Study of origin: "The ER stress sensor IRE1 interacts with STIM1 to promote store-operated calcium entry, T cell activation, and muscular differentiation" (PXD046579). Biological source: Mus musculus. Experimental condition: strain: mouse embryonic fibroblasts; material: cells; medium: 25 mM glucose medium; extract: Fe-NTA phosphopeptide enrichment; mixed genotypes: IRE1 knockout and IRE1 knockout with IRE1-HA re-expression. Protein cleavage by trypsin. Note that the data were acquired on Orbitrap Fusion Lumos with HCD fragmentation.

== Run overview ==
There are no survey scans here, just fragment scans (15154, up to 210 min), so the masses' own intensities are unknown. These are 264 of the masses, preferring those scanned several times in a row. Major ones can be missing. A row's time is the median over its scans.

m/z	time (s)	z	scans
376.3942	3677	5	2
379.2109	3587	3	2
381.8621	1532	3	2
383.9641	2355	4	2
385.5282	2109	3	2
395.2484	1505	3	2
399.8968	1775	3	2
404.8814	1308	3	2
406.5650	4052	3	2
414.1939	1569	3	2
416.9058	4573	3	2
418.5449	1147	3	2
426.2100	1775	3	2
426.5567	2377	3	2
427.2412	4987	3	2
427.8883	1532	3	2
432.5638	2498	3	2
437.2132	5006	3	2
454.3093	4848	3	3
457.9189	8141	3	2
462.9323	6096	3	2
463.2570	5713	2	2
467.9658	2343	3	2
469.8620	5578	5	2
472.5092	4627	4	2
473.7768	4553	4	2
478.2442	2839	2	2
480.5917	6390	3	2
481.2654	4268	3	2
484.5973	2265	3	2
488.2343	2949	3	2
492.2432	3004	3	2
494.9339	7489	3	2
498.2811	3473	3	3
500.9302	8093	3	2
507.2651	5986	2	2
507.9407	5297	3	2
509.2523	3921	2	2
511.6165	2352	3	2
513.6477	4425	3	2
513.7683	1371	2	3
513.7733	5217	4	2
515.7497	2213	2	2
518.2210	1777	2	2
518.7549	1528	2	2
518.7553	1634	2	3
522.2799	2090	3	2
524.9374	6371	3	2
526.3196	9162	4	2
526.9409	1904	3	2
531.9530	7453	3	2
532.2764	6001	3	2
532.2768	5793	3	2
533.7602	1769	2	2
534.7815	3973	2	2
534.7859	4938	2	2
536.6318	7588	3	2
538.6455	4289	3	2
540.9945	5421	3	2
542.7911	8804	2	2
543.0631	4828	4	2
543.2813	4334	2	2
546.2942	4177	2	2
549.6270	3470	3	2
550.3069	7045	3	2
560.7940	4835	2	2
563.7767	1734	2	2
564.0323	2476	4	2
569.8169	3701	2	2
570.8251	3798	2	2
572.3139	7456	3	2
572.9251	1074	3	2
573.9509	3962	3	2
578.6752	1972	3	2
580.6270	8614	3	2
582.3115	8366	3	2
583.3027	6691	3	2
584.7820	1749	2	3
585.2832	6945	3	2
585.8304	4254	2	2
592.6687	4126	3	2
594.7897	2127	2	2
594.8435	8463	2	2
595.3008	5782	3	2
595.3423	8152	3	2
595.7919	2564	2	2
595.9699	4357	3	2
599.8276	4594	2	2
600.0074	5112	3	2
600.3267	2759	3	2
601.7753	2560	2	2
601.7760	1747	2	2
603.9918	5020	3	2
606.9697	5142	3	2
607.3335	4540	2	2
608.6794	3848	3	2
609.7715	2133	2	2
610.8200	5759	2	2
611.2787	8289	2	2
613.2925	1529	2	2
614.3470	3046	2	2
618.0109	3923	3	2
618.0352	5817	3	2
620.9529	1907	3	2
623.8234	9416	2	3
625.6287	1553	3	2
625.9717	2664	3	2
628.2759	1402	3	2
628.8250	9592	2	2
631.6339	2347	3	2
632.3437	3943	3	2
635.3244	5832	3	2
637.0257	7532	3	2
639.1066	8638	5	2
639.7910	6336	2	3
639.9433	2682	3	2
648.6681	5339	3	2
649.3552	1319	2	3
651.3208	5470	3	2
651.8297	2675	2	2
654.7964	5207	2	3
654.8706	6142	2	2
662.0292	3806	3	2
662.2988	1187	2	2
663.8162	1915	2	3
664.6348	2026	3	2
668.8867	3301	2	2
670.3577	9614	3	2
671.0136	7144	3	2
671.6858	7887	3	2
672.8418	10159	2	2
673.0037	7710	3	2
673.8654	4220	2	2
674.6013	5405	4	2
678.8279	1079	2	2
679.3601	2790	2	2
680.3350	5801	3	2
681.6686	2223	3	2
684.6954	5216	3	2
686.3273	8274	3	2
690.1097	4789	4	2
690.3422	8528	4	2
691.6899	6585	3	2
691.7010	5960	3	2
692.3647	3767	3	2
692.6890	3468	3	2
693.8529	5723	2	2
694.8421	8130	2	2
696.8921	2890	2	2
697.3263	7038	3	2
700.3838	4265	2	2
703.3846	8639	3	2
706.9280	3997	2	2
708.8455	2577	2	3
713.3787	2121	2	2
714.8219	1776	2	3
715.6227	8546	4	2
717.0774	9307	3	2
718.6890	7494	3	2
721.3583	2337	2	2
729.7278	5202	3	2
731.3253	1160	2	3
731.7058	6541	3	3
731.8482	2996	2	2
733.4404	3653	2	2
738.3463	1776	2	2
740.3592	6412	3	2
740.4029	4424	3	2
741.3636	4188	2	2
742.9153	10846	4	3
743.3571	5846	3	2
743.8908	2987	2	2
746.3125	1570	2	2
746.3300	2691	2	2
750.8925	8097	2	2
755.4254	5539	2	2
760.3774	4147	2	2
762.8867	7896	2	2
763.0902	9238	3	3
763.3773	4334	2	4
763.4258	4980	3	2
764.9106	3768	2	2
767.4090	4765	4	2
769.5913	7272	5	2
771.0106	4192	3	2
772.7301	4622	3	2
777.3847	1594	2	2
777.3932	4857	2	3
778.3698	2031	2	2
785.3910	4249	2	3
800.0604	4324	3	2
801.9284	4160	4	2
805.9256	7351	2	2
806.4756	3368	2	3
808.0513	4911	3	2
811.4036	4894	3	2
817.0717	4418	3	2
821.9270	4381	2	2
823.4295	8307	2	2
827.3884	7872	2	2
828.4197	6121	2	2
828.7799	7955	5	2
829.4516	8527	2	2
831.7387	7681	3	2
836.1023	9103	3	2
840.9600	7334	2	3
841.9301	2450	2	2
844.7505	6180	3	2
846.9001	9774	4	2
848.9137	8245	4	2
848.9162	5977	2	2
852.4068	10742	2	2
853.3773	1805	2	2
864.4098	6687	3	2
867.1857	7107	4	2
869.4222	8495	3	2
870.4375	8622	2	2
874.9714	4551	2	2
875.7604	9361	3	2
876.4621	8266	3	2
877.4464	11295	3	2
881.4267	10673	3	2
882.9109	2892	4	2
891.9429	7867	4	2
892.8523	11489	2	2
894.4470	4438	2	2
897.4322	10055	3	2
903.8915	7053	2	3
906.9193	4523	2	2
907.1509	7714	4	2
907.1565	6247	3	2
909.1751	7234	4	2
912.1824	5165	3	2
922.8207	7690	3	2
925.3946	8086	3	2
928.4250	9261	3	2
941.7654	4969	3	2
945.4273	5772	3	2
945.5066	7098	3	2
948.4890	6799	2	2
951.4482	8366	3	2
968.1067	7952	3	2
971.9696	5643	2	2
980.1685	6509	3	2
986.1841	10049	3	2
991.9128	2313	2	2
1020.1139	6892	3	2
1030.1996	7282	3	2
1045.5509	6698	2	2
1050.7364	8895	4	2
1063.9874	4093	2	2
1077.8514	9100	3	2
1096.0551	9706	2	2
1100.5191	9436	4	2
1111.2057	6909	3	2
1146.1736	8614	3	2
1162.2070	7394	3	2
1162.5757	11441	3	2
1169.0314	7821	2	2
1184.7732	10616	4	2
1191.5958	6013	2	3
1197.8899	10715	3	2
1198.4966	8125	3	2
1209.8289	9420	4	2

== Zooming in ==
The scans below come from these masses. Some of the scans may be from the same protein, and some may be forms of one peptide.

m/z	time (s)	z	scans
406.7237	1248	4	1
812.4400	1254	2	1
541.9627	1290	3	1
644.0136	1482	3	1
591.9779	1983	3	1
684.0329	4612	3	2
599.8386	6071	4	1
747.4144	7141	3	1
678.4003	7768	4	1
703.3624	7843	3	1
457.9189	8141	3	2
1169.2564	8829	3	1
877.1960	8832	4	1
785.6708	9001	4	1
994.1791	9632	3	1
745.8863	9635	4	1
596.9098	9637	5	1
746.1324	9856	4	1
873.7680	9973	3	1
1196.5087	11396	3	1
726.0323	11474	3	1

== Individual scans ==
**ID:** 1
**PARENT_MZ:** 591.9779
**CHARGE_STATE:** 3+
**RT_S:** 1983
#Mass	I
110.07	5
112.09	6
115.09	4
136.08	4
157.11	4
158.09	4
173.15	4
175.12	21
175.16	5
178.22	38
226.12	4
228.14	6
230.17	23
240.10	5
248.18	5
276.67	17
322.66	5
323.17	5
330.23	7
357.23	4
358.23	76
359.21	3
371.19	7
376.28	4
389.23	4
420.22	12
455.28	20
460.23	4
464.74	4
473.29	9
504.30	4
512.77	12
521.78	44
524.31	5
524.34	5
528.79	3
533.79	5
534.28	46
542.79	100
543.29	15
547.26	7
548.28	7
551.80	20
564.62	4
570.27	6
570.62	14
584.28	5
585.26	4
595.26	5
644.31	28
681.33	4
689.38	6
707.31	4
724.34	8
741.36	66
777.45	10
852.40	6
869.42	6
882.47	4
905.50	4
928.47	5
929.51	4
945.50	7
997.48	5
Peptide call: (tmt)-QPPPQQQPPSGNNR
Est. probability: 0.99
Close rivals: n/a
Protein: Nucleoporin NUP42 (Nup42, Q8CIC2)
Ions assigned:
175.12: y1
460.23: y4
547.26: y5
644.31: y6
322.66: y6^2+
741.36: y7
371.19: y7^2+
869.42: y8
997.48: y9
358.23: b1
455.28: b2
777.45: b5
905.50: b6
157.11: y1-H2O
158.09: y1-NH3
724.34: y7-NH3
852.40: y8-NH3
330.23: a1
524.34: a3
323.17: internal PPQ
420.22: internal PPPQ
548.28: internal PPPQQ
112.09: R-NH3 immonium
230.17: tag ion

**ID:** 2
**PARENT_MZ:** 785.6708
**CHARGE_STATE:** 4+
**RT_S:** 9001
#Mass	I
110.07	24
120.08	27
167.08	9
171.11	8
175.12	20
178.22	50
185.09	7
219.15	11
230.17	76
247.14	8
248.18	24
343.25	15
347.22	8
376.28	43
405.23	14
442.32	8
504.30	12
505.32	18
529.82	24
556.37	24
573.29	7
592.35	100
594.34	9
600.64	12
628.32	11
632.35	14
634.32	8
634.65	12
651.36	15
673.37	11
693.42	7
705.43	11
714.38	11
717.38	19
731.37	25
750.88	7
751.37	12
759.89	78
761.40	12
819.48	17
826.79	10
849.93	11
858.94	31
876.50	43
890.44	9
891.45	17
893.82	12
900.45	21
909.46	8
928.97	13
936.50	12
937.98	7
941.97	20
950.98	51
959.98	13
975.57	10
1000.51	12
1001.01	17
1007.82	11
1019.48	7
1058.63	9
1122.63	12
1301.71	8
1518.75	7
Peptide call: (tmt)-LK(tmt)ENDENC(cam)GPTTTVFVGNISEK(tmt)
Est. probability: 0.99
Close rivals: n/a
Protein: RNA-binding protein 25 (Rbm25, B2RY56)
Ions assigned:
376.28: y1
505.32: y2
592.35: y3
705.43: y4
819.48: y5
876.50: y6
975.57: y7
1122.63: y8
343.25: b1
1058.63: b5
529.82: b5^2+
594.34: b6^2+
1301.71: b7
651.36: b7^2+
731.37: b8^2+
1518.75: b9
759.89: b9^2+
858.94: b11^2+
909.46: b12^2+
959.98: b13^2+
750.88: b9-H2O^2+
751.37: b9-NH3^2+
849.93: b11-H2O^2+
900.45: b12-H2O^2+
950.98: b13-H2O^2+
1000.51: b14-H2O^2+
1001.01: b14-NH3^2+
219.15: internal VF-CO
247.14: internal VF
120.08: F immonium
230.17: tag ion

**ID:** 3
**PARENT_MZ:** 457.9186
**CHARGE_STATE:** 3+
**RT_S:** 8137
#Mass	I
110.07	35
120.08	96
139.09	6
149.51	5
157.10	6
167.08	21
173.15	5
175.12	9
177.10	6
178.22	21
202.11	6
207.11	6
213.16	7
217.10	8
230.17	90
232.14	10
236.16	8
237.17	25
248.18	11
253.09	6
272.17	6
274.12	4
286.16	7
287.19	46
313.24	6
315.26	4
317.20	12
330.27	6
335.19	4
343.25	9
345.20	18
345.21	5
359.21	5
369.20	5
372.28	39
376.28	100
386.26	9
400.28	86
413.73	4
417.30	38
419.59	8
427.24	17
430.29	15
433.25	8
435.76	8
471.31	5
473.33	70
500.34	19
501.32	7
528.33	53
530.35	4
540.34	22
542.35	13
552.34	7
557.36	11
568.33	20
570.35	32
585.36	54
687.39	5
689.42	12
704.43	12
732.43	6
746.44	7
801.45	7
Peptide call: (tmt)-GLQGFS(ph)PK(tmt)
Est. probability: 0.99
Close rivals: n/a
Protein: Kinesin-like protein KIF15 (Kif15, Q6P9L6)
Ions assigned:
376.28: y1
473.33: y2
237.17: y2^2+
287.19: b1
400.28: b2
528.33: b3
585.36: b4
732.43: b5
542.35: y3-H3PO4
689.42: y4-H3PO4
345.21: y4-H3PO4^2+
746.44: y5-H3PO4
568.33: b4-NH3
801.45: b6-H3PO4
372.28: a2
500.34: a3
557.36: a4
704.43: a5
120.08: F immonium
230.17: tag ion

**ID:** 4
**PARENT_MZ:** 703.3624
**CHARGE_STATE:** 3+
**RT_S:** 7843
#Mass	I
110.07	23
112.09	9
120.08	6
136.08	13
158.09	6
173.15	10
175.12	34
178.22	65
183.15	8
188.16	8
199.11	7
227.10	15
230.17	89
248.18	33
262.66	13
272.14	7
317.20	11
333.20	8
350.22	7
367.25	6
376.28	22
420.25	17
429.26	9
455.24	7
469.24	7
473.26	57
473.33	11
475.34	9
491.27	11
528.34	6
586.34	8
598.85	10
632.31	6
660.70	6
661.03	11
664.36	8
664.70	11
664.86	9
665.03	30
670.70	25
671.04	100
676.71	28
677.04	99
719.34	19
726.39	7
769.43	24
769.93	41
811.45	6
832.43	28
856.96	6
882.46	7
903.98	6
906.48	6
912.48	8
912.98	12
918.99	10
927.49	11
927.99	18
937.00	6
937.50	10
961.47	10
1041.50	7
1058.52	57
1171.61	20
Peptide call: (tmt)-SSS(ph)PIRLPEISGGQTNR
Est. probability: 0.85
Close rivals: (tmt)-SS(ph)SPIRLPEISGGQTNR, probability 0.10
Protein: 1-phosphatidylinositol 3-phosphate 5-kinase (Pikfyve, Q9Z1T6)
Ions assigned (best match):
175.12: y1
632.31: y6
719.34: y7
832.43: y8
961.47: y9
1058.52: y10
1171.61: y11
664.36: y12^2+
769.43: y14^2+
317.20: b1
469.24: b6^2+
158.09: y1-NH3
272.14: y2-NH3
1041.50: y10-NH3
473.26: b3-H3PO4
420.25: b6-H3PO4^2+
670.70: prec-H3PO4^3+
367.25: internal PIR
112.09: R-NH3 immonium
230.17: tag ion
664.86: y12^2+ M+1
769.93: y14^2+ M+1

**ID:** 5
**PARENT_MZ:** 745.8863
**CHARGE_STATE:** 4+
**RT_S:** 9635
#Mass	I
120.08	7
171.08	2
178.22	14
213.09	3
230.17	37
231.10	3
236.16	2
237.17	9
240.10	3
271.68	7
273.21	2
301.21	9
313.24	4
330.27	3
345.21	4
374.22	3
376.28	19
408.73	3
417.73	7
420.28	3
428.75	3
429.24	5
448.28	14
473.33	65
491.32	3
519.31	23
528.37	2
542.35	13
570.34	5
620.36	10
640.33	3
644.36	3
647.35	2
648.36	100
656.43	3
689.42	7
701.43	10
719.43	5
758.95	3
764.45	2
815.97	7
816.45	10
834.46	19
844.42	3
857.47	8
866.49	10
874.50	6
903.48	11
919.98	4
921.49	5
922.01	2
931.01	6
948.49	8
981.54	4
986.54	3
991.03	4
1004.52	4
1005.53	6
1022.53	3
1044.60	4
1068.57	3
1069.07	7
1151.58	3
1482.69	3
Against scan 3, the neutral mass is about 1608.78 Da heavier. Recurring here: that scan's y1, y2 and y2^2+.
Peptide call: (tmt)-AFAEVSSTETNDK(tmt)GLQGFS(ph)PK(tmt)
Est. probability: 0.99
Close rivals: n/a
Protein: Kinesin-like protein KIF15 (Kif15, Q6P9L6)
Ions assigned:
376.28: y1
473.33: y2
237.17: y2^2+
640.33: y3
844.42: y5
301.21: b1
448.28: b2
519.31: b3
648.36: b4
834.46: b6
921.49: b7
1022.53: b8
1151.58: b9
919.98: b13^2+
948.49: b14^2+
1069.07: b16^2+
542.35: y3-H3PO4
271.68: y3-H3PO4^2+
689.42: y4-H3PO4
345.21: y4-H3PO4^2+
874.50: y6-H3PO4
1044.60: y8-H3PO4
701.43: y9-H3PO4^2+
758.95: y10-H3PO4^2+
815.97: y11-H3PO4^2+
866.49: y12-H3PO4^2+
931.01: y13-H3PO4^2+
981.54: y14-H3PO4^2+
1068.57: y16-H3PO4^2+
816.45: b6-H2O
903.48: b7-H2O
1004.52: b8-H2O
273.21: a1
420.28: a2
491.32: a3
620.36: a4
213.09: internal TE-H2O
231.10: internal TE
528.37: internal K(tmt)GL
644.36: internal NDK(tmt)G
656.43: internal K(tmt)GLQ
120.08: F immonium
230.17: tag ion

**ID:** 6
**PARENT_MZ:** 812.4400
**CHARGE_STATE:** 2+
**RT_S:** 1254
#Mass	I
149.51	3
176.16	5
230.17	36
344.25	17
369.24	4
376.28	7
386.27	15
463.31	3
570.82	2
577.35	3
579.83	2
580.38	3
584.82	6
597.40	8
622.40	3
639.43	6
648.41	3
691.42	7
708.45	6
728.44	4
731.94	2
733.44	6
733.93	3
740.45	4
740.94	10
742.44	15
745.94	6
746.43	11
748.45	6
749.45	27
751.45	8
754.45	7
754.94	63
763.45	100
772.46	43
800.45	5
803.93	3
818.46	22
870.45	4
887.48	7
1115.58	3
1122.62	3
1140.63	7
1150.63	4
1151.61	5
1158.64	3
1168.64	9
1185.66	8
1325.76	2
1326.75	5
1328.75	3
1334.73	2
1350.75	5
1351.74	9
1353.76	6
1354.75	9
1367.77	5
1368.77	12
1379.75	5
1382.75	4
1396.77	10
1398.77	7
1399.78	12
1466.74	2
Peptide call: (tmt)-RPRS(ph)PGSNSK(tmt)
Est. probability: 0.98
Close rivals: n/a
Protein: General transcription factor II-I (Gtf2i, Q9ESZ8)
Ions assigned:
376.28: y1
463.31: y2
577.35: y3
818.46: y6
386.27: b1
639.43: b3
800.45: y6-H2O
887.48: y7-H3PO4
1140.63: y9-H3PO4
570.82: y9-H3PO4^2+
622.40: b3-NH3
708.45: b4-H3PO4
1150.63: b9-H3PO4
763.45: prec-H3PO4^2+
803.93: prec-NH3^2+
230.17: tag ion

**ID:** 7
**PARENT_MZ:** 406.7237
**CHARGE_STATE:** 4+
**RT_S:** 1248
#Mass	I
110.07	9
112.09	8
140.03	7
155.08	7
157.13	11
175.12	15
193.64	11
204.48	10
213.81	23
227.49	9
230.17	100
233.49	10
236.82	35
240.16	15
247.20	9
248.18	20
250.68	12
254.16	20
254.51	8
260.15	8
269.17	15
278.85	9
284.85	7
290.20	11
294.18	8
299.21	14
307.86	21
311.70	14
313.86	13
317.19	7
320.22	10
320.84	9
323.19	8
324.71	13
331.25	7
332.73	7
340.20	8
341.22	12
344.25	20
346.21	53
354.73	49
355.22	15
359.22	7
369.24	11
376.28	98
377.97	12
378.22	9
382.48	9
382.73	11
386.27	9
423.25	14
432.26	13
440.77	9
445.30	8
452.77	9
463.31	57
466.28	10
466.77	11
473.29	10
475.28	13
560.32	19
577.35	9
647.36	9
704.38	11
Same neutral mass as scan 6, in a different charge state and at about the same time. Recurring here: that scan's b1, y1, y2 and y3.
Peptide call: (tmt)-RPRS(ph)PGSNSK(tmt)
Est. probability: 0.90
Close rivals: (tmt)-RPRSPGS(ph)NSK(tmt), probability 0.05
Protein: General transcription factor II-I (Gtf2i, Q9ESZ8)
Ions assigned (best match):
376.28: y1
463.31: y2
577.35: y3
386.27: b1
193.64: b1^2+
320.22: b3^2+
213.81: b3^3+
320.84: b6^3+
445.30: y2-H2O
560.32: y3-NH3
647.36: y4-NH3
704.38: y5-NH3
311.70: b3-NH3^2+
354.73: b4-H3PO4^2+
475.28: b7-H3PO4^2+
112.09: R-NH3 immonium
230.17: tag ion

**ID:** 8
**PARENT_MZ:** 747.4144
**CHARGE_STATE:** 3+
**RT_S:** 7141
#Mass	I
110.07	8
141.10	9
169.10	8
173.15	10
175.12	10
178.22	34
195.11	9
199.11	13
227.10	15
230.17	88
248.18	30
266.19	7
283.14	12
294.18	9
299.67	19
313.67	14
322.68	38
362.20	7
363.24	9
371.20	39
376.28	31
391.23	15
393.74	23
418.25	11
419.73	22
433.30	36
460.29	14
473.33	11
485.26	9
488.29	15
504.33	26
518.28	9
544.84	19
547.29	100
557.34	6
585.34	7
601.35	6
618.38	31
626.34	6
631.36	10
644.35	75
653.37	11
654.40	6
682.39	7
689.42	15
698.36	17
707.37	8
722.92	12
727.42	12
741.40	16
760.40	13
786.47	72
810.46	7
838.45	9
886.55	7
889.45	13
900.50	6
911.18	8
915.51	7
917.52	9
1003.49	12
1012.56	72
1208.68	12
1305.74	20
Peptide call: (tmt)-STEPPPPPPVPEPANAGK(tmt)
Est. probability: 0.99
Close rivals: n/a
Protein: General transcription factor II-I (Gtf2i, Q9ESZ8)
Ions assigned:
376.28: y1
433.30: y2
504.33: y3
618.38: y4
689.42: y5
786.47: y6
393.74: y6^2+
915.51: y7
1012.56: y8
1208.68: y10
1305.74: y11
653.37: y11^2+
418.25: b2
547.29: b3
644.35: b4
741.40: b5
838.45: b6
601.35: y4-NH3
626.34: b4-H2O
810.46: a6
141.10: internal PA-CO
169.10: internal PA
195.11: internal PP
199.11: internal EP-CO
227.10: internal EP
283.14: internal PAN
294.18: internal PPV
391.23: internal PPPV
488.29: internal PPPPV
585.34: internal PPPPPV
230.17: tag ion

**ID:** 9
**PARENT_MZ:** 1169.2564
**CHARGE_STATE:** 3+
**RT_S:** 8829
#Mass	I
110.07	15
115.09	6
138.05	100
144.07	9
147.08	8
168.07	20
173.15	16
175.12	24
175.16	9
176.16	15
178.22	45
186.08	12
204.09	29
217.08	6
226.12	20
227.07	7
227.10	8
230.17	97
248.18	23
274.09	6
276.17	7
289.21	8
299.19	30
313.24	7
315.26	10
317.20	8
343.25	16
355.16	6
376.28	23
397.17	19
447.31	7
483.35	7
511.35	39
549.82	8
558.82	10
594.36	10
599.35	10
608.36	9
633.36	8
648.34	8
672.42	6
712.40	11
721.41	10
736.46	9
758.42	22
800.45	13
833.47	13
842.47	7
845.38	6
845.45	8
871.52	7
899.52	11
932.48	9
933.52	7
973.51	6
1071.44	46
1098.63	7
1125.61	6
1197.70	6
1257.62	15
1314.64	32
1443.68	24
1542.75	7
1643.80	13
Peptide call: (tmt)-S(ph)PGSNSK(tmt)VPEIEVTVEGPNNSSPQTSAVR
Est. probability: 0.95
Close rivals: n/a
Protein: General transcription factor II-I (Gtf2i, Q9ESZ8)
Ions assigned:
175.12: y1
758.42: y7
845.45: y8
932.48: y9
1257.62: y12
1314.64: y13
1443.68: y14
1542.75: y15
1643.80: y16
397.17: b1
648.34: b8^2+
1098.63: b7-H3PO4
549.82: b7-H3PO4^2+
1197.70: b8-H3PO4
599.35: b8-H3PO4^2+
712.40: b10-H3PO4^2+
833.47: b12-H3PO4^2+
933.52: b14-H3PO4^2+
973.51: b14-H2O^2+
800.45: internal PGSNSK(tmt)
230.17: tag ion

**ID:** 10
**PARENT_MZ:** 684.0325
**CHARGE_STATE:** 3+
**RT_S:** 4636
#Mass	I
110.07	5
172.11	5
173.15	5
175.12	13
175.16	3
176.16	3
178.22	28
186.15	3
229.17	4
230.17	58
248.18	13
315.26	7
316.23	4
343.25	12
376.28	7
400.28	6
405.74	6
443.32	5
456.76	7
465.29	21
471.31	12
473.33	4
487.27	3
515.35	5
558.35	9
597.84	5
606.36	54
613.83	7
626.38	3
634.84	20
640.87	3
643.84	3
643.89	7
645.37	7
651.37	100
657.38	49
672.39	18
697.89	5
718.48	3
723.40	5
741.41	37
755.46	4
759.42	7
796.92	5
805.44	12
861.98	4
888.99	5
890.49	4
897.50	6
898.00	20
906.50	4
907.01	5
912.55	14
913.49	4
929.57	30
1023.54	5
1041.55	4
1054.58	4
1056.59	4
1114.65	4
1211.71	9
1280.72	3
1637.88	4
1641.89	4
Peptide call: (tmt)-LGASNS(ph)PGQPNSVK(tmt)R
Est. probability: 0.99
Close rivals: n/a
Protein: RNA-binding protein 25 (Rbm25, B2RY56)
Ions assigned:
175.12: y1
316.23: y3^2+
718.48: y4
929.57: y6
465.29: y6^2+
1114.65: y8
1211.71: y9
606.36: y9^2+
343.25: b1
400.28: b2
471.31: b3
558.35: b4
672.39: b5
515.35: y2-NH3
912.55: y6-NH3
597.84: y9-NH3^2+
1280.72: y10-H3PO4
640.87: y10-H3PO4^2+
697.89: y11-H3PO4^2+
805.44: y14-H3PO4^2+
741.41: b6-H3PO4
1023.54: b9-H3PO4
315.26: a1
443.32: a3
651.37: prec-H3PO4^3+
755.46: internal PNSVK(tmt)
230.17: tag ion

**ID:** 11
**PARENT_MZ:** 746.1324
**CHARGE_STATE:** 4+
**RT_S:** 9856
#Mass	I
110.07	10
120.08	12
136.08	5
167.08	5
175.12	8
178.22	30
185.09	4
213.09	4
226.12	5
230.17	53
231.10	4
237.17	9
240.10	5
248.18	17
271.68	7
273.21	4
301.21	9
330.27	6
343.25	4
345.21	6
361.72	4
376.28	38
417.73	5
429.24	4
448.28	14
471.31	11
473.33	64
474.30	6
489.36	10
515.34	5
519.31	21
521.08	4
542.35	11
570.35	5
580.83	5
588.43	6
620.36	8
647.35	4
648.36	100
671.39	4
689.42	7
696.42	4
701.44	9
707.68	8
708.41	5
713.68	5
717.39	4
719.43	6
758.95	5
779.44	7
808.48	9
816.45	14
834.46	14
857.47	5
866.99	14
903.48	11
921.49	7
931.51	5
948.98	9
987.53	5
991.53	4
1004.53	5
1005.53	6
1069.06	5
Compared with scan 5, the neutral mass is about 0.98 Da heavier. Shared peaks include scan 5's b2, b3, b4, b6, b7, y1, y2 and y2^2+. Shifted by that mass, divided by the ion's charge: scan 5's b14^2+ to 948.98.
Peptide call: (tmt)-AFAEVSSTETN(deam)DK(tmt)GLQGFS(ph)PK(tmt)
Est. probability: 0.90
Close rivals: n/a
Protein: Kinesin-like protein KIF15 (Kif15, Q6P9L6)
Ions assigned:
376.28: y1
473.33: y2
237.17: y2^2+
301.21: b1
448.28: b2
519.31: b3
648.36: b4
834.46: b6
921.49: b7
948.98: b14^2+
1005.53: b15^2+
542.35: y3-H3PO4
271.68: y3-H3PO4^2+
689.42: y4-H3PO4
345.21: y4-H3PO4^2+
701.44: y9-H3PO4^2+
758.95: y10-H3PO4^2+
866.99: y12-H3PO4^2+
931.51: y13-H3PO4^2+
1069.06: y16-H3PO4^2+
816.45: b6-H2O
903.48: b7-H2O
1004.53: b8-H2O
273.21: a1
620.36: a4
213.09: internal TE-H2O
231.10: internal TE
120.08: F immonium
230.17: tag ion

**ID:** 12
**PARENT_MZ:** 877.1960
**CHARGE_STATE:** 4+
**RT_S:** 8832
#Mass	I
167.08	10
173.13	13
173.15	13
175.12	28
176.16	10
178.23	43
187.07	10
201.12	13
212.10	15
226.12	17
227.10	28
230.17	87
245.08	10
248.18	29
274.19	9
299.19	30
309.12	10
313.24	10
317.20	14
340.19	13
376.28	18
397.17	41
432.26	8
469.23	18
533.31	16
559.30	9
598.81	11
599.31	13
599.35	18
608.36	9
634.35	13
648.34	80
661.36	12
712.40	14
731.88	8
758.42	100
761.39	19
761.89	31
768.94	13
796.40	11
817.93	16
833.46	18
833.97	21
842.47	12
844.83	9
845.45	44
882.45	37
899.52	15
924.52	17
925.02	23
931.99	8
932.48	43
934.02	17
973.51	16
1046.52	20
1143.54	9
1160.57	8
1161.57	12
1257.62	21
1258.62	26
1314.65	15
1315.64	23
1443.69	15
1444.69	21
Same neutral mass as scan 9, in a different charge state and at about the same time. Recurring here: that scan's b8^2+, y1, y7, y8, y9, y12, y13 and y14.
Peptide call: (tmt)-S(ph)PGSNSK(tmt)VPEIEVTVEGPNNSSPQTSAVR
Est. probability: 0.90
Close rivals: (tmt)-SPGS(ph)NSK(tmt)VPEIEVTVEGPNNSSPQTSAVR, probability 0.05
Protein: General transcription factor II-I (Gtf2i, Q9ESZ8)
Ions assigned (best match):
175.12: y1
274.19: y2
432.26: y4
533.31: y5
661.36: y6
758.42: y7
845.45: y8
932.48: y9
1046.52: y10
1160.57: y11
1257.62: y12
1314.65: y13
1443.69: y14
397.17: b1
598.81: b7^2+
648.34: b8^2+
761.39: b10^2+
817.93: b11^2+
882.45: b12^2+
931.99: b13^2+
1143.54: y11-NH3
599.35: b8-H3PO4^2+
712.40: b10-H3PO4^2+
768.94: b11-H3PO4^2+
833.46: b12-H3PO4^2+
973.51: b14-H2O^2+
173.13: internal VT-CO
187.07: internal EG
201.12: internal VT
212.10: internal PN
226.12: internal PQ
227.10: internal PE
340.19: internal PEI
469.23: internal PEIE
230.17: tag ion
599.31: b7^2+ M+1
761.89: b10^2+ M+1
833.97: b12-H3PO4^2+ M+1
1258.62: y12 M+1
1315.64: y13 M+1
1444.69: y14 M+1

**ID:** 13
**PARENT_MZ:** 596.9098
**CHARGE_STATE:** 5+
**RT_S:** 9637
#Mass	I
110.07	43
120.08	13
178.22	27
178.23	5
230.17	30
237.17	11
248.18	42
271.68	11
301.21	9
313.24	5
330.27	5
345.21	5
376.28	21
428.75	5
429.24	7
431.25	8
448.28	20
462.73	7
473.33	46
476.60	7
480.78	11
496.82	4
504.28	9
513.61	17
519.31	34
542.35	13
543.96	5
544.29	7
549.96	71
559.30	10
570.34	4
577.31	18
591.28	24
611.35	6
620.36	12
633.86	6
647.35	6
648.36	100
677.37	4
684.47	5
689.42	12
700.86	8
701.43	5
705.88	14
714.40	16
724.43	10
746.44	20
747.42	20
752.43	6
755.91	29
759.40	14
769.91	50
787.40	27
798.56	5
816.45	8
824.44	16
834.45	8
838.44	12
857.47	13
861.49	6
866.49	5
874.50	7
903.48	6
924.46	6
Same neutral mass as scan 5, in a different charge state and at about the same time. Recurring here: that scan's b1, b2, b3, b4, b6, y1, y2 and y2^2+.
Peptide call: (tmt)-AFAEVSSTETNDK(tmt)GLQGFS(ph)PK(tmt)
Est. probability: 0.99
Close rivals: n/a
Protein: Kinesin-like protein KIF15 (Kif15, Q6P9L6)
Ions assigned:
376.28: y1
473.33: y2
237.17: y2^2+
787.40: y4
301.21: b1
448.28: b2
519.31: b3
648.36: b4
747.42: b5
834.45: b6
542.35: y3-H3PO4
271.68: y3-H3PO4^2+
689.42: y4-H3PO4
345.21: y4-H3PO4^2+
746.44: y5-H3PO4
874.50: y6-H3PO4
701.43: y9-H3PO4^2+
866.49: y12-H3PO4^2+
816.45: b6-H2O
903.48: b7-H2O
620.36: a4
577.31: prec-H3PO4^5+
120.08: F immonium
230.17: tag ion

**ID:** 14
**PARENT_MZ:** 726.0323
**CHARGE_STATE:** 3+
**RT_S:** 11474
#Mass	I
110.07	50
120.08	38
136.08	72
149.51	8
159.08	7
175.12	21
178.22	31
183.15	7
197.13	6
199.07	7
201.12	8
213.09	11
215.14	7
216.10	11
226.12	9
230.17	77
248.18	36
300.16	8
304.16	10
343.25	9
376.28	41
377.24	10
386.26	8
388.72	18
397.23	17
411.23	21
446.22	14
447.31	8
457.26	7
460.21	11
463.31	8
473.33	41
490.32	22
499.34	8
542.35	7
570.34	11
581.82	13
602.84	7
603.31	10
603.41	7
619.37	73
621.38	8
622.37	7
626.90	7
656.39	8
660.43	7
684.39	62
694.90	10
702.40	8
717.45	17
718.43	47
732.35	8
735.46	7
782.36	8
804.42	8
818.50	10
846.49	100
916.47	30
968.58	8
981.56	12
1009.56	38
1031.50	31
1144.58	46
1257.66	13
Peptide call: (tmt)-SAS(ph)INHLLDALEAVEER
Est. probability: 0.50
Close rivals: (tmt)-S(ph)ASINHLLDALEAVEER, probability 0.45
Protein: Tumor necrosis factor receptor superfamily member 10B (Tnfrsf10b, Q9QZM4)
Ions assigned (best match):
175.12: y1
304.16: y2
603.31: y5
732.35: y6
916.47: y8
1031.50: y9
1144.58: y10
1257.66: y11
782.36: b5
460.21: b6^2+
457.26: b3-H3PO4
570.34: b4-H3PO4
684.39: b5-H3PO4
411.23: b6-H3PO4^2+
581.82: b9-H3PO4^2+
300.16: internal LDA
110.07: H immonium
230.17: tag ion

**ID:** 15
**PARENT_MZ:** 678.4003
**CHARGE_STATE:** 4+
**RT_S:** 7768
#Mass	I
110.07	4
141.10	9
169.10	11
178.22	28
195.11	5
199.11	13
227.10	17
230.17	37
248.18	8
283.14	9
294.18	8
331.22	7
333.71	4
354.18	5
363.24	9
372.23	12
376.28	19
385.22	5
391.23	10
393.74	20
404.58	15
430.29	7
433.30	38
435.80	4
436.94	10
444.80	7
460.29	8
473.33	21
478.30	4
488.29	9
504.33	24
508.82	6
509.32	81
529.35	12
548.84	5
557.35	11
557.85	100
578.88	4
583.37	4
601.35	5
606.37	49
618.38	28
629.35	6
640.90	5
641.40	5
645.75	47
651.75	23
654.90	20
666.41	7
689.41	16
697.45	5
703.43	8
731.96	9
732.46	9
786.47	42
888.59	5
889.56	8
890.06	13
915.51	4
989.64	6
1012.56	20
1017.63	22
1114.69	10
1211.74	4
Relative to scan 8, this peptide measures about 470.35 Da heavier. The peaks in common include scan 8's y2, y3, y4, y5, y6, y6^2+, y7 and y8. Shifted by that mass: scan 8's b2 to 888.59 (b4 here), b3 to 1017.63 (b5 here), b4 to 1114.69 (b6 here), b5 to 1211.74 (b7 here).
Peptide call: (tmt)-LK(tmt)STEPPPPPPVPEPANAGK(tmt)
Est. probability: 0.99
Close rivals: n/a
Protein: General transcription factor II-I (Gtf2i, Q9ESZ8)
Ions assigned:
376.28: y1
433.30: y2
504.33: y3
618.38: y4
689.41: y5
786.47: y6
393.74: y6^2+
915.51: y7
1012.56: y8
888.59: b4
444.80: b4^2+
1017.63: b5
509.32: b5^2+
1114.69: b6
557.85: b6^2+
1211.74: b7
606.37: b7^2+
654.90: b8^2+
703.43: b9^2+
601.35: y4-NH3
385.22: y6-NH3^2+
435.80: b4-H2O^2+
548.84: b6-H2O^2+
989.64: a5
141.10: internal PA-CO
169.10: internal PA
195.11: internal PP
199.11: internal EP-CO
227.10: internal EP
283.14: internal PAN
294.18: internal PPV
354.18: internal PANA
391.23: internal PPPV
488.29: internal PPPPV
230.17: tag ion

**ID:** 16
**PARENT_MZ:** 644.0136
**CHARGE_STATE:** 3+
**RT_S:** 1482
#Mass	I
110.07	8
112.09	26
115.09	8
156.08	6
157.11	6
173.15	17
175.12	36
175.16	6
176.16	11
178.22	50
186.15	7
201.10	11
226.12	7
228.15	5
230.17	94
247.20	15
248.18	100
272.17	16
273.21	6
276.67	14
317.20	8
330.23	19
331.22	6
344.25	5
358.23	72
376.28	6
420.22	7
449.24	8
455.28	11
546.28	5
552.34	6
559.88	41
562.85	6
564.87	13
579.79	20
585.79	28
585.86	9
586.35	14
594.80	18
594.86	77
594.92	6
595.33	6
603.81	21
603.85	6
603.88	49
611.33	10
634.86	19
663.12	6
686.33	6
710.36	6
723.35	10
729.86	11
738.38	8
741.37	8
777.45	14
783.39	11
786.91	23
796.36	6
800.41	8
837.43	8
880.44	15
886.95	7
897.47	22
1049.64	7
Compared with scan 1, this peptide measures about 156.11 Da heavier. The peaks in common include scan 1's b1, b2, b5 and y1. Moved by the same mass, divided by the ion's charge: that scan's y6 to 800.41 (y7 here), y7 to 897.47 (y8 here), y7^2+ to 449.24 (y8^2+ here).
Peptide call: (tmt)-QPPPQQQPPSGNNRR
Est. probability: 0.99
Close rivals: n/a
Protein: Nucleoporin NUP42 (Nup42, Q8CIC2)
Ions assigned:
175.12: y1
331.22: y2
800.41: y7
897.47: y8
449.24: y8^2+
738.38: y13^2+
786.91: y14^2+
358.23: b1
455.28: b2
552.34: b3
777.45: b5
157.11: y1-H2O
686.33: y6-NH3
783.39: y7-NH3
880.44: y8-NH3
729.86: y13-NH3^2+
330.23: a1
420.22: internal PPPQ
112.09: R-NH3 immonium
230.17: tag ion

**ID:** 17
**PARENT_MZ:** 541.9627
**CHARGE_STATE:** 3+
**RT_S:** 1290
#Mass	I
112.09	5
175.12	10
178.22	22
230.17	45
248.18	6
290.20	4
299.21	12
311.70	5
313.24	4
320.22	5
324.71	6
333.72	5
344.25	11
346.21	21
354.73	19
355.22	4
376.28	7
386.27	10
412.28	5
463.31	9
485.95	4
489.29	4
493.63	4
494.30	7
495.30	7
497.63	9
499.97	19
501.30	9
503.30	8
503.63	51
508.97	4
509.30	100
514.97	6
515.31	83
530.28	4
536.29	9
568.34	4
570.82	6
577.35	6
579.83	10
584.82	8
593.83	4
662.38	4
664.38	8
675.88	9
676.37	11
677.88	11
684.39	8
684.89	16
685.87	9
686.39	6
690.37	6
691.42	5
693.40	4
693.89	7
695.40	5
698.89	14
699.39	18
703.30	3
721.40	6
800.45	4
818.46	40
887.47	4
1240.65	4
Same neutral mass as scan 7, in a different charge state. Recurring here: scan 7's b1, b3^2+, y1, y2 and y3.
Peptide call: (tmt)-RPRS(ph)PGSNSK(tmt)
Est. probability: 0.99
Close rivals: n/a
Protein: General transcription factor II-I (Gtf2i, Q9ESZ8)
Ions assigned:
376.28: y1
463.31: y2
577.35: y3
664.38: y4
721.40: y5
818.46: y6
386.27: b1
320.22: b3^2+
800.45: y6-H2O
887.47: y7-H3PO4
570.82: y9-H3PO4^2+
311.70: b3-NH3^2+
354.73: b4-H3PO4^2+
509.30: prec-H3PO4^3+
536.29: prec-NH3^3+
112.09: R-NH3 immonium
230.17: tag ion

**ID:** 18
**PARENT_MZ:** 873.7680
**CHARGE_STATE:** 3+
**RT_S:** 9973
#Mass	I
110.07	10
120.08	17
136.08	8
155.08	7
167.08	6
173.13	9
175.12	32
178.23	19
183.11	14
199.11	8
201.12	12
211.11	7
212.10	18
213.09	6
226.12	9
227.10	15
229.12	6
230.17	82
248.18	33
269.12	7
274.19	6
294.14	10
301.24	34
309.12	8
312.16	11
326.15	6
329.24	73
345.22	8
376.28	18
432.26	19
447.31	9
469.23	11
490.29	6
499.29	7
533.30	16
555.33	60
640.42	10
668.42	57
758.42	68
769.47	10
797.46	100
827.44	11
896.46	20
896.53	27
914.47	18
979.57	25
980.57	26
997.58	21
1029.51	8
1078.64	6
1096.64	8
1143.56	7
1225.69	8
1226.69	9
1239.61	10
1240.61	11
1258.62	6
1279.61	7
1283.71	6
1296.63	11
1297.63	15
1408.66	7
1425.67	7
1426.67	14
Against scan 12, this peptide measures about 886.47 Da lighter. Recurring here: scan 12's y1, y2, y4, y5 and y7.
Peptide call: (tmt)-VPEIEVTVEGPNNSS(ph)PQTSAVR
Est. probability: 0.95
Close rivals: n/a
Protein: General transcription factor II-I (Gtf2i, Q9ESZ8)
Ions assigned:
175.12: y1
274.19: y2
345.22: y3
432.26: y4
533.30: y5
758.42: y7
329.24: b1
555.33: b3
668.42: b4
797.46: b5
896.53: b6
997.58: b7
1096.64: b8
1225.69: b9
827.44: y8-H3PO4
914.47: y9-H3PO4
1239.61: y12-H3PO4
1296.63: y13-H3PO4
1425.67: y14-H3PO4
979.57: b7-H2O
1078.64: b8-H2O
301.24: a1
640.42: a4
769.47: a5
155.08: internal GP
173.13: internal VT-CO
183.11: internal VT-H2O
199.11: internal PE-CO
201.12: internal VT
211.11: internal EV-H2O
212.10: internal PN
226.12: internal PQ
227.10: internal PE
229.12: internal EV
269.12: internal GPN
326.15: internal PNN
469.23: internal PEIE
230.17: tag ion
980.57: b7-H2O M+1
1226.69: b9 M+1
1240.61: y12-H3PO4 M+1
1297.63: y13-H3PO4 M+1

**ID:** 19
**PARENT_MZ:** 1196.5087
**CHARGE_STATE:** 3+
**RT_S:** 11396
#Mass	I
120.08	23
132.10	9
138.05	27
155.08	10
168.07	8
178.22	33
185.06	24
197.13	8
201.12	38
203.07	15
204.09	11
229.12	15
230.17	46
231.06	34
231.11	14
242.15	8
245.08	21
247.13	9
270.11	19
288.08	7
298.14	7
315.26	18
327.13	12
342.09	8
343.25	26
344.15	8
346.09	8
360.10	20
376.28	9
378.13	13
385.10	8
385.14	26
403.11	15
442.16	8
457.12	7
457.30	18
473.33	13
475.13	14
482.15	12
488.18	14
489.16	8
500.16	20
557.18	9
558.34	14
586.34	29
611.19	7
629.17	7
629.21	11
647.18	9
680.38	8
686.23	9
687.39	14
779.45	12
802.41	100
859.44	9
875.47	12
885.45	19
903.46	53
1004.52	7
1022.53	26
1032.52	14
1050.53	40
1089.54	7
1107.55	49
Peptide call: (tmt)-INETDTFGPGDDDEIQFDDIGDDDEDIDDI
Est. probability: 0.90
Close rivals: n/a
Protein: Eukaryotic translation initiation factor 1A, X-chromosomal (Eif1ax, Q8BMJ3) (or a close relative)
Ions assigned:
132.10: y1
247.13: y2
343.25: b1
457.30: b2
586.34: b3
687.39: b4
802.41: b5
903.46: b6
1050.53: b7
1107.55: b8
229.12: y2-H2O
344.15: y3-H2O
885.45: b6-H2O
1032.52: b7-H2O
1089.54: b8-H2O
315.26: a1
558.34: a3
875.47: a6
1022.53: a7
155.08: internal GP
203.07: internal DD-CO
231.06: internal DD
242.15: internal IQ
245.08: internal DE
270.11: internal PGD
288.08: internal GDD
327.13: internal GPGD
342.09: internal DDE-H2O
346.09: internal DDD
360.10: internal DDE
378.13: internal FDD
385.14: internal PGDD
403.11: internal GDDD
475.13: internal DDDE
500.16: internal PGDDD
629.21: internal PGDDDE
120.08: F immonium
230.17: tag ion

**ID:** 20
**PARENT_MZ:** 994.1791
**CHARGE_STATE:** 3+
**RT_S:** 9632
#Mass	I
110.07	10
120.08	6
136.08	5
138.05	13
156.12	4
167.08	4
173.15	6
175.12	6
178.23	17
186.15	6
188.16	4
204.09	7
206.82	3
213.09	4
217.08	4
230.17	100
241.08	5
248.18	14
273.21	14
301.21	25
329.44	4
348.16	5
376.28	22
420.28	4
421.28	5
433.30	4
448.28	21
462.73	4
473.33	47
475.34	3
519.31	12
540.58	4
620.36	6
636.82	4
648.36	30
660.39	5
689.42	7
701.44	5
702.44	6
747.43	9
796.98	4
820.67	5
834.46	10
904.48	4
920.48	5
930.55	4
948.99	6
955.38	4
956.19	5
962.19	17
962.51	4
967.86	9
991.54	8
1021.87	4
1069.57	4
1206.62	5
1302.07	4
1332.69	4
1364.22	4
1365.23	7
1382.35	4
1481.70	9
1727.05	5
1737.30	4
Same neutral mass as scan 5, at another charge and at about the same time. Shared peaks include that scan's b1, b2, b3, b4, b6, y1 and y2.
Peptide call: (tmt)-AFAEVSSTETNDK(tmt)GLQGFS(ph)PK(tmt)
Est. probability: 0.99
Close rivals: n/a
Protein: Kinesin-like protein KIF15 (Kif15, Q6P9L6)
Ions assigned:
376.28: y1
473.33: y2
301.21: b1
448.28: b2
519.31: b3
648.36: b4
747.43: b5
834.46: b6
1481.70: b12
689.42: y4-H3PO4
701.44: y9-H3PO4^2+
273.21: a1
420.28: a2
620.36: a4
348.16: internal FAE
120.08: F immonium
230.17: tag ion

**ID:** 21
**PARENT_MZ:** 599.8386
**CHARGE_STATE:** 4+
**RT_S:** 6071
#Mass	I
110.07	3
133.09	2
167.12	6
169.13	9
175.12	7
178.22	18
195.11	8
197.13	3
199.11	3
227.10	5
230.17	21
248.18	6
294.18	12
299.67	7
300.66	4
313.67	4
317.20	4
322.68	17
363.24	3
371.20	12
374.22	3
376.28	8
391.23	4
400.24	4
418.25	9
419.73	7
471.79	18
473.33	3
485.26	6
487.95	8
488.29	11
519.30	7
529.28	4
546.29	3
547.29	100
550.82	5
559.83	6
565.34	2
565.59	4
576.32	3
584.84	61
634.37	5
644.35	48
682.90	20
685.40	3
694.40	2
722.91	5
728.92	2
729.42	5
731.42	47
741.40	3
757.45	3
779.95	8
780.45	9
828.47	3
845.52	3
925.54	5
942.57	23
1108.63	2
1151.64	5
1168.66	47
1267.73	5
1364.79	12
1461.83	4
Relative to scan 8, the neutral mass is about 156.10 Da heavier. Recurring here: that scan's b2, b3, b4 and b5. Moved by the same mass, divided by the ion's charge: that scan's y5 to 845.52 (y6 here), y6 to 942.57 (y7 here), y6^2+ to 471.79 (y7^2+ here), y8 to 1168.66 (y9 here), y10 to 1364.79 (y11 here).
Peptide call: (tmt)-STEPPPPPPVPEPANAGK(tmt)R
Est. probability: 0.99
Close rivals: n/a
Protein: General transcription factor II-I (Gtf2i, Q9ESZ8)
Ions assigned:
175.12: y1
845.52: y6
942.57: y7
471.79: y7^2+
1168.66: y9
584.84: y9^2+
1267.73: y10
634.37: y10^2+
1364.79: y11
682.90: y11^2+
1461.83: y12
731.42: y12^2+
487.95: y12^3+
779.95: y13^2+
828.47: y14^2+
317.20: b1
418.25: b2
547.29: b3
644.35: b4
741.40: b5
757.45: y5-NH3
1151.64: y9-NH3
576.32: y9-NH3^2+
722.91: y12-NH3^2+
400.24: b2-H2O
529.28: b3-H2O
519.30: a3
167.12: internal PP-CO
169.13: internal PV-CO
195.11: internal PP
197.13: internal PV
199.11: internal EP-CO
227.10: internal EP
294.18: internal PPV
391.23: internal PPPV
488.29: internal PPPPV
230.17: tag ion
780.45: y13^2+ M+1

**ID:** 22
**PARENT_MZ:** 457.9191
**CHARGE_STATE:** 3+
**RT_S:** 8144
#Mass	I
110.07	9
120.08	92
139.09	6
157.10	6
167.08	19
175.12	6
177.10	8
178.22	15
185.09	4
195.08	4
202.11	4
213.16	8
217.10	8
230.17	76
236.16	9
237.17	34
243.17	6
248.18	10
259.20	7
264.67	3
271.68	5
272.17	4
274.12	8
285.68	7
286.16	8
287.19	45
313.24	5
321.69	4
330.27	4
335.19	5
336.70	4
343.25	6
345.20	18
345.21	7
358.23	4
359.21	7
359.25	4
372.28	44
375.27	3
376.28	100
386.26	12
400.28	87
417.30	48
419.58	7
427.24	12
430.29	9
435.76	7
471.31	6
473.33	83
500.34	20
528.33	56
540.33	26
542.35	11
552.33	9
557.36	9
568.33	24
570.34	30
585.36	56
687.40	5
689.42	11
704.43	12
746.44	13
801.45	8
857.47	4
Same precursor as scan 3 and at about the same time. Recurring here: that scan's b1, b2, b3, b4, y1, y2 and y2^2+.
Peptide call: (tmt)-GLQGFS(ph)PK(tmt)
Est. probability: 0.99
Close rivals: n/a
Protein: Kinesin-like protein KIF15 (Kif15, Q6P9L6)
Ions assigned:
376.28: y1
473.33: y2
237.17: y2^2+
287.19: b1
400.28: b2
528.33: b3
585.36: b4
359.25: y1-NH3
542.35: y3-H3PO4
271.68: y3-H3PO4^2+
689.42: y4-H3PO4
345.21: y4-H3PO4^2+
746.44: y5-H3PO4
568.33: b4-NH3
801.45: b6-H3PO4
259.20: a1
372.28: a2
500.34: a3
557.36: a4
120.08: F immonium
230.17: tag ion

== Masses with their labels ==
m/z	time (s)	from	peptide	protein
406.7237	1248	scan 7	(tmt)-RPRS(ph)PGSNSK(tmt) (site uncertain)	Gtf2i
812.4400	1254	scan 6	(tmt)-RPRS(ph)PGSNSK(tmt)	Gtf2i
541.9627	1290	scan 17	(tmt)-RPRS(ph)PGSNSK(tmt)	Gtf2i
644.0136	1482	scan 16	(tmt)-QPPPQQQPPSGNNRR	Nup42
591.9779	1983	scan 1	(tmt)-QPPPQQQPPSGNNR	Nup42
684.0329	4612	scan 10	(tmt)-LGASNS(ph)PGQPNSVK(tmt)R	Rbm25
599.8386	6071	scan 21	(tmt)-STEPPPPPPVPEPANAGK(tmt)R	Gtf2i
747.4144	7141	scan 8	(tmt)-STEPPPPPPVPEPANAGK(tmt)	Gtf2i
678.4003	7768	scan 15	(tmt)-LK(tmt)STEPPPPPPVPEPANAGK(tmt)	Gtf2i
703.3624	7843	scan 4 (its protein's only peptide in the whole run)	(tmt)-SSS(ph)PIRLPEISGGQTNR (site uncertain)	Pikfyve (rests on one peptide)
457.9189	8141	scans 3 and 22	(tmt)-GLQGFS(ph)PK(tmt)	Kif15
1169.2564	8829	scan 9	(tmt)-S(ph)PGSNSK(tmt)VPEIEVTVEGPNNSSPQTSAVR	Gtf2i
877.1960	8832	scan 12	(tmt)-S(ph)PGSNSK(tmt)VPEIEVTVEGPNNSSPQTSAVR (site uncertain)	Gtf2i
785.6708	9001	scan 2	(tmt)-LK(tmt)ENDENC(cam)GPTTTVFVGNISEK(tmt)	Rbm25
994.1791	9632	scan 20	(tmt)-AFAEVSSTETNDK(tmt)GLQGFS(ph)PK(tmt)	Kif15
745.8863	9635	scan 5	(tmt)-AFAEVSSTETNDK(tmt)GLQGFS(ph)PK(tmt)	Kif15
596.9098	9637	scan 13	(tmt)-AFAEVSSTETNDK(tmt)GLQGFS(ph)PK(tmt)	Kif15
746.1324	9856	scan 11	(tmt)-AFAEVSSTETN(deam)DK(tmt)GLQGFS(ph)PK(tmt)	Kif15
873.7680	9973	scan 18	(tmt)-VPEIEVTVEGPNNSS(ph)PQTSAVR	Gtf2i
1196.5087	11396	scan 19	(tmt)-INETDTFGPGDDDEIQFDDIGDDDEDIDDI	Eif1ax (or a close relative)
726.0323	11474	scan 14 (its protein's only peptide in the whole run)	(tmt)-SAS(ph)INHLLDALEAVEER (site uncertain)	Tnfrsf10b (rests on one peptide)

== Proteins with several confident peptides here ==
- Scans 1 and 16: 2 peptides of Nucleoporin NUP42 (Nup42, Q8CIC2). These scans cover residues 33-47 of its 420 residues.
- Scans 2 and 10: 2 peptides of RNA-binding protein 25 (Rbm25, B2RY56). These scans cover residues 76-97 and 667-681 of its 838 residues.
- Scans 3, 5, 11, 13, 20 and 22: 2 peptides of Kinesin-like protein KIF15 (Kif15, Q6P9L6). These scans cover residues 550-570 of its 1387 residues.
- Scans 6, 7, 8, 9, 12, 15, 17, 18 and 21: 6 peptides of General transcription factor II-I (Gtf2i, Q9ESZ8). These scans cover residues 324-344 and 671-702 of its 998 residues.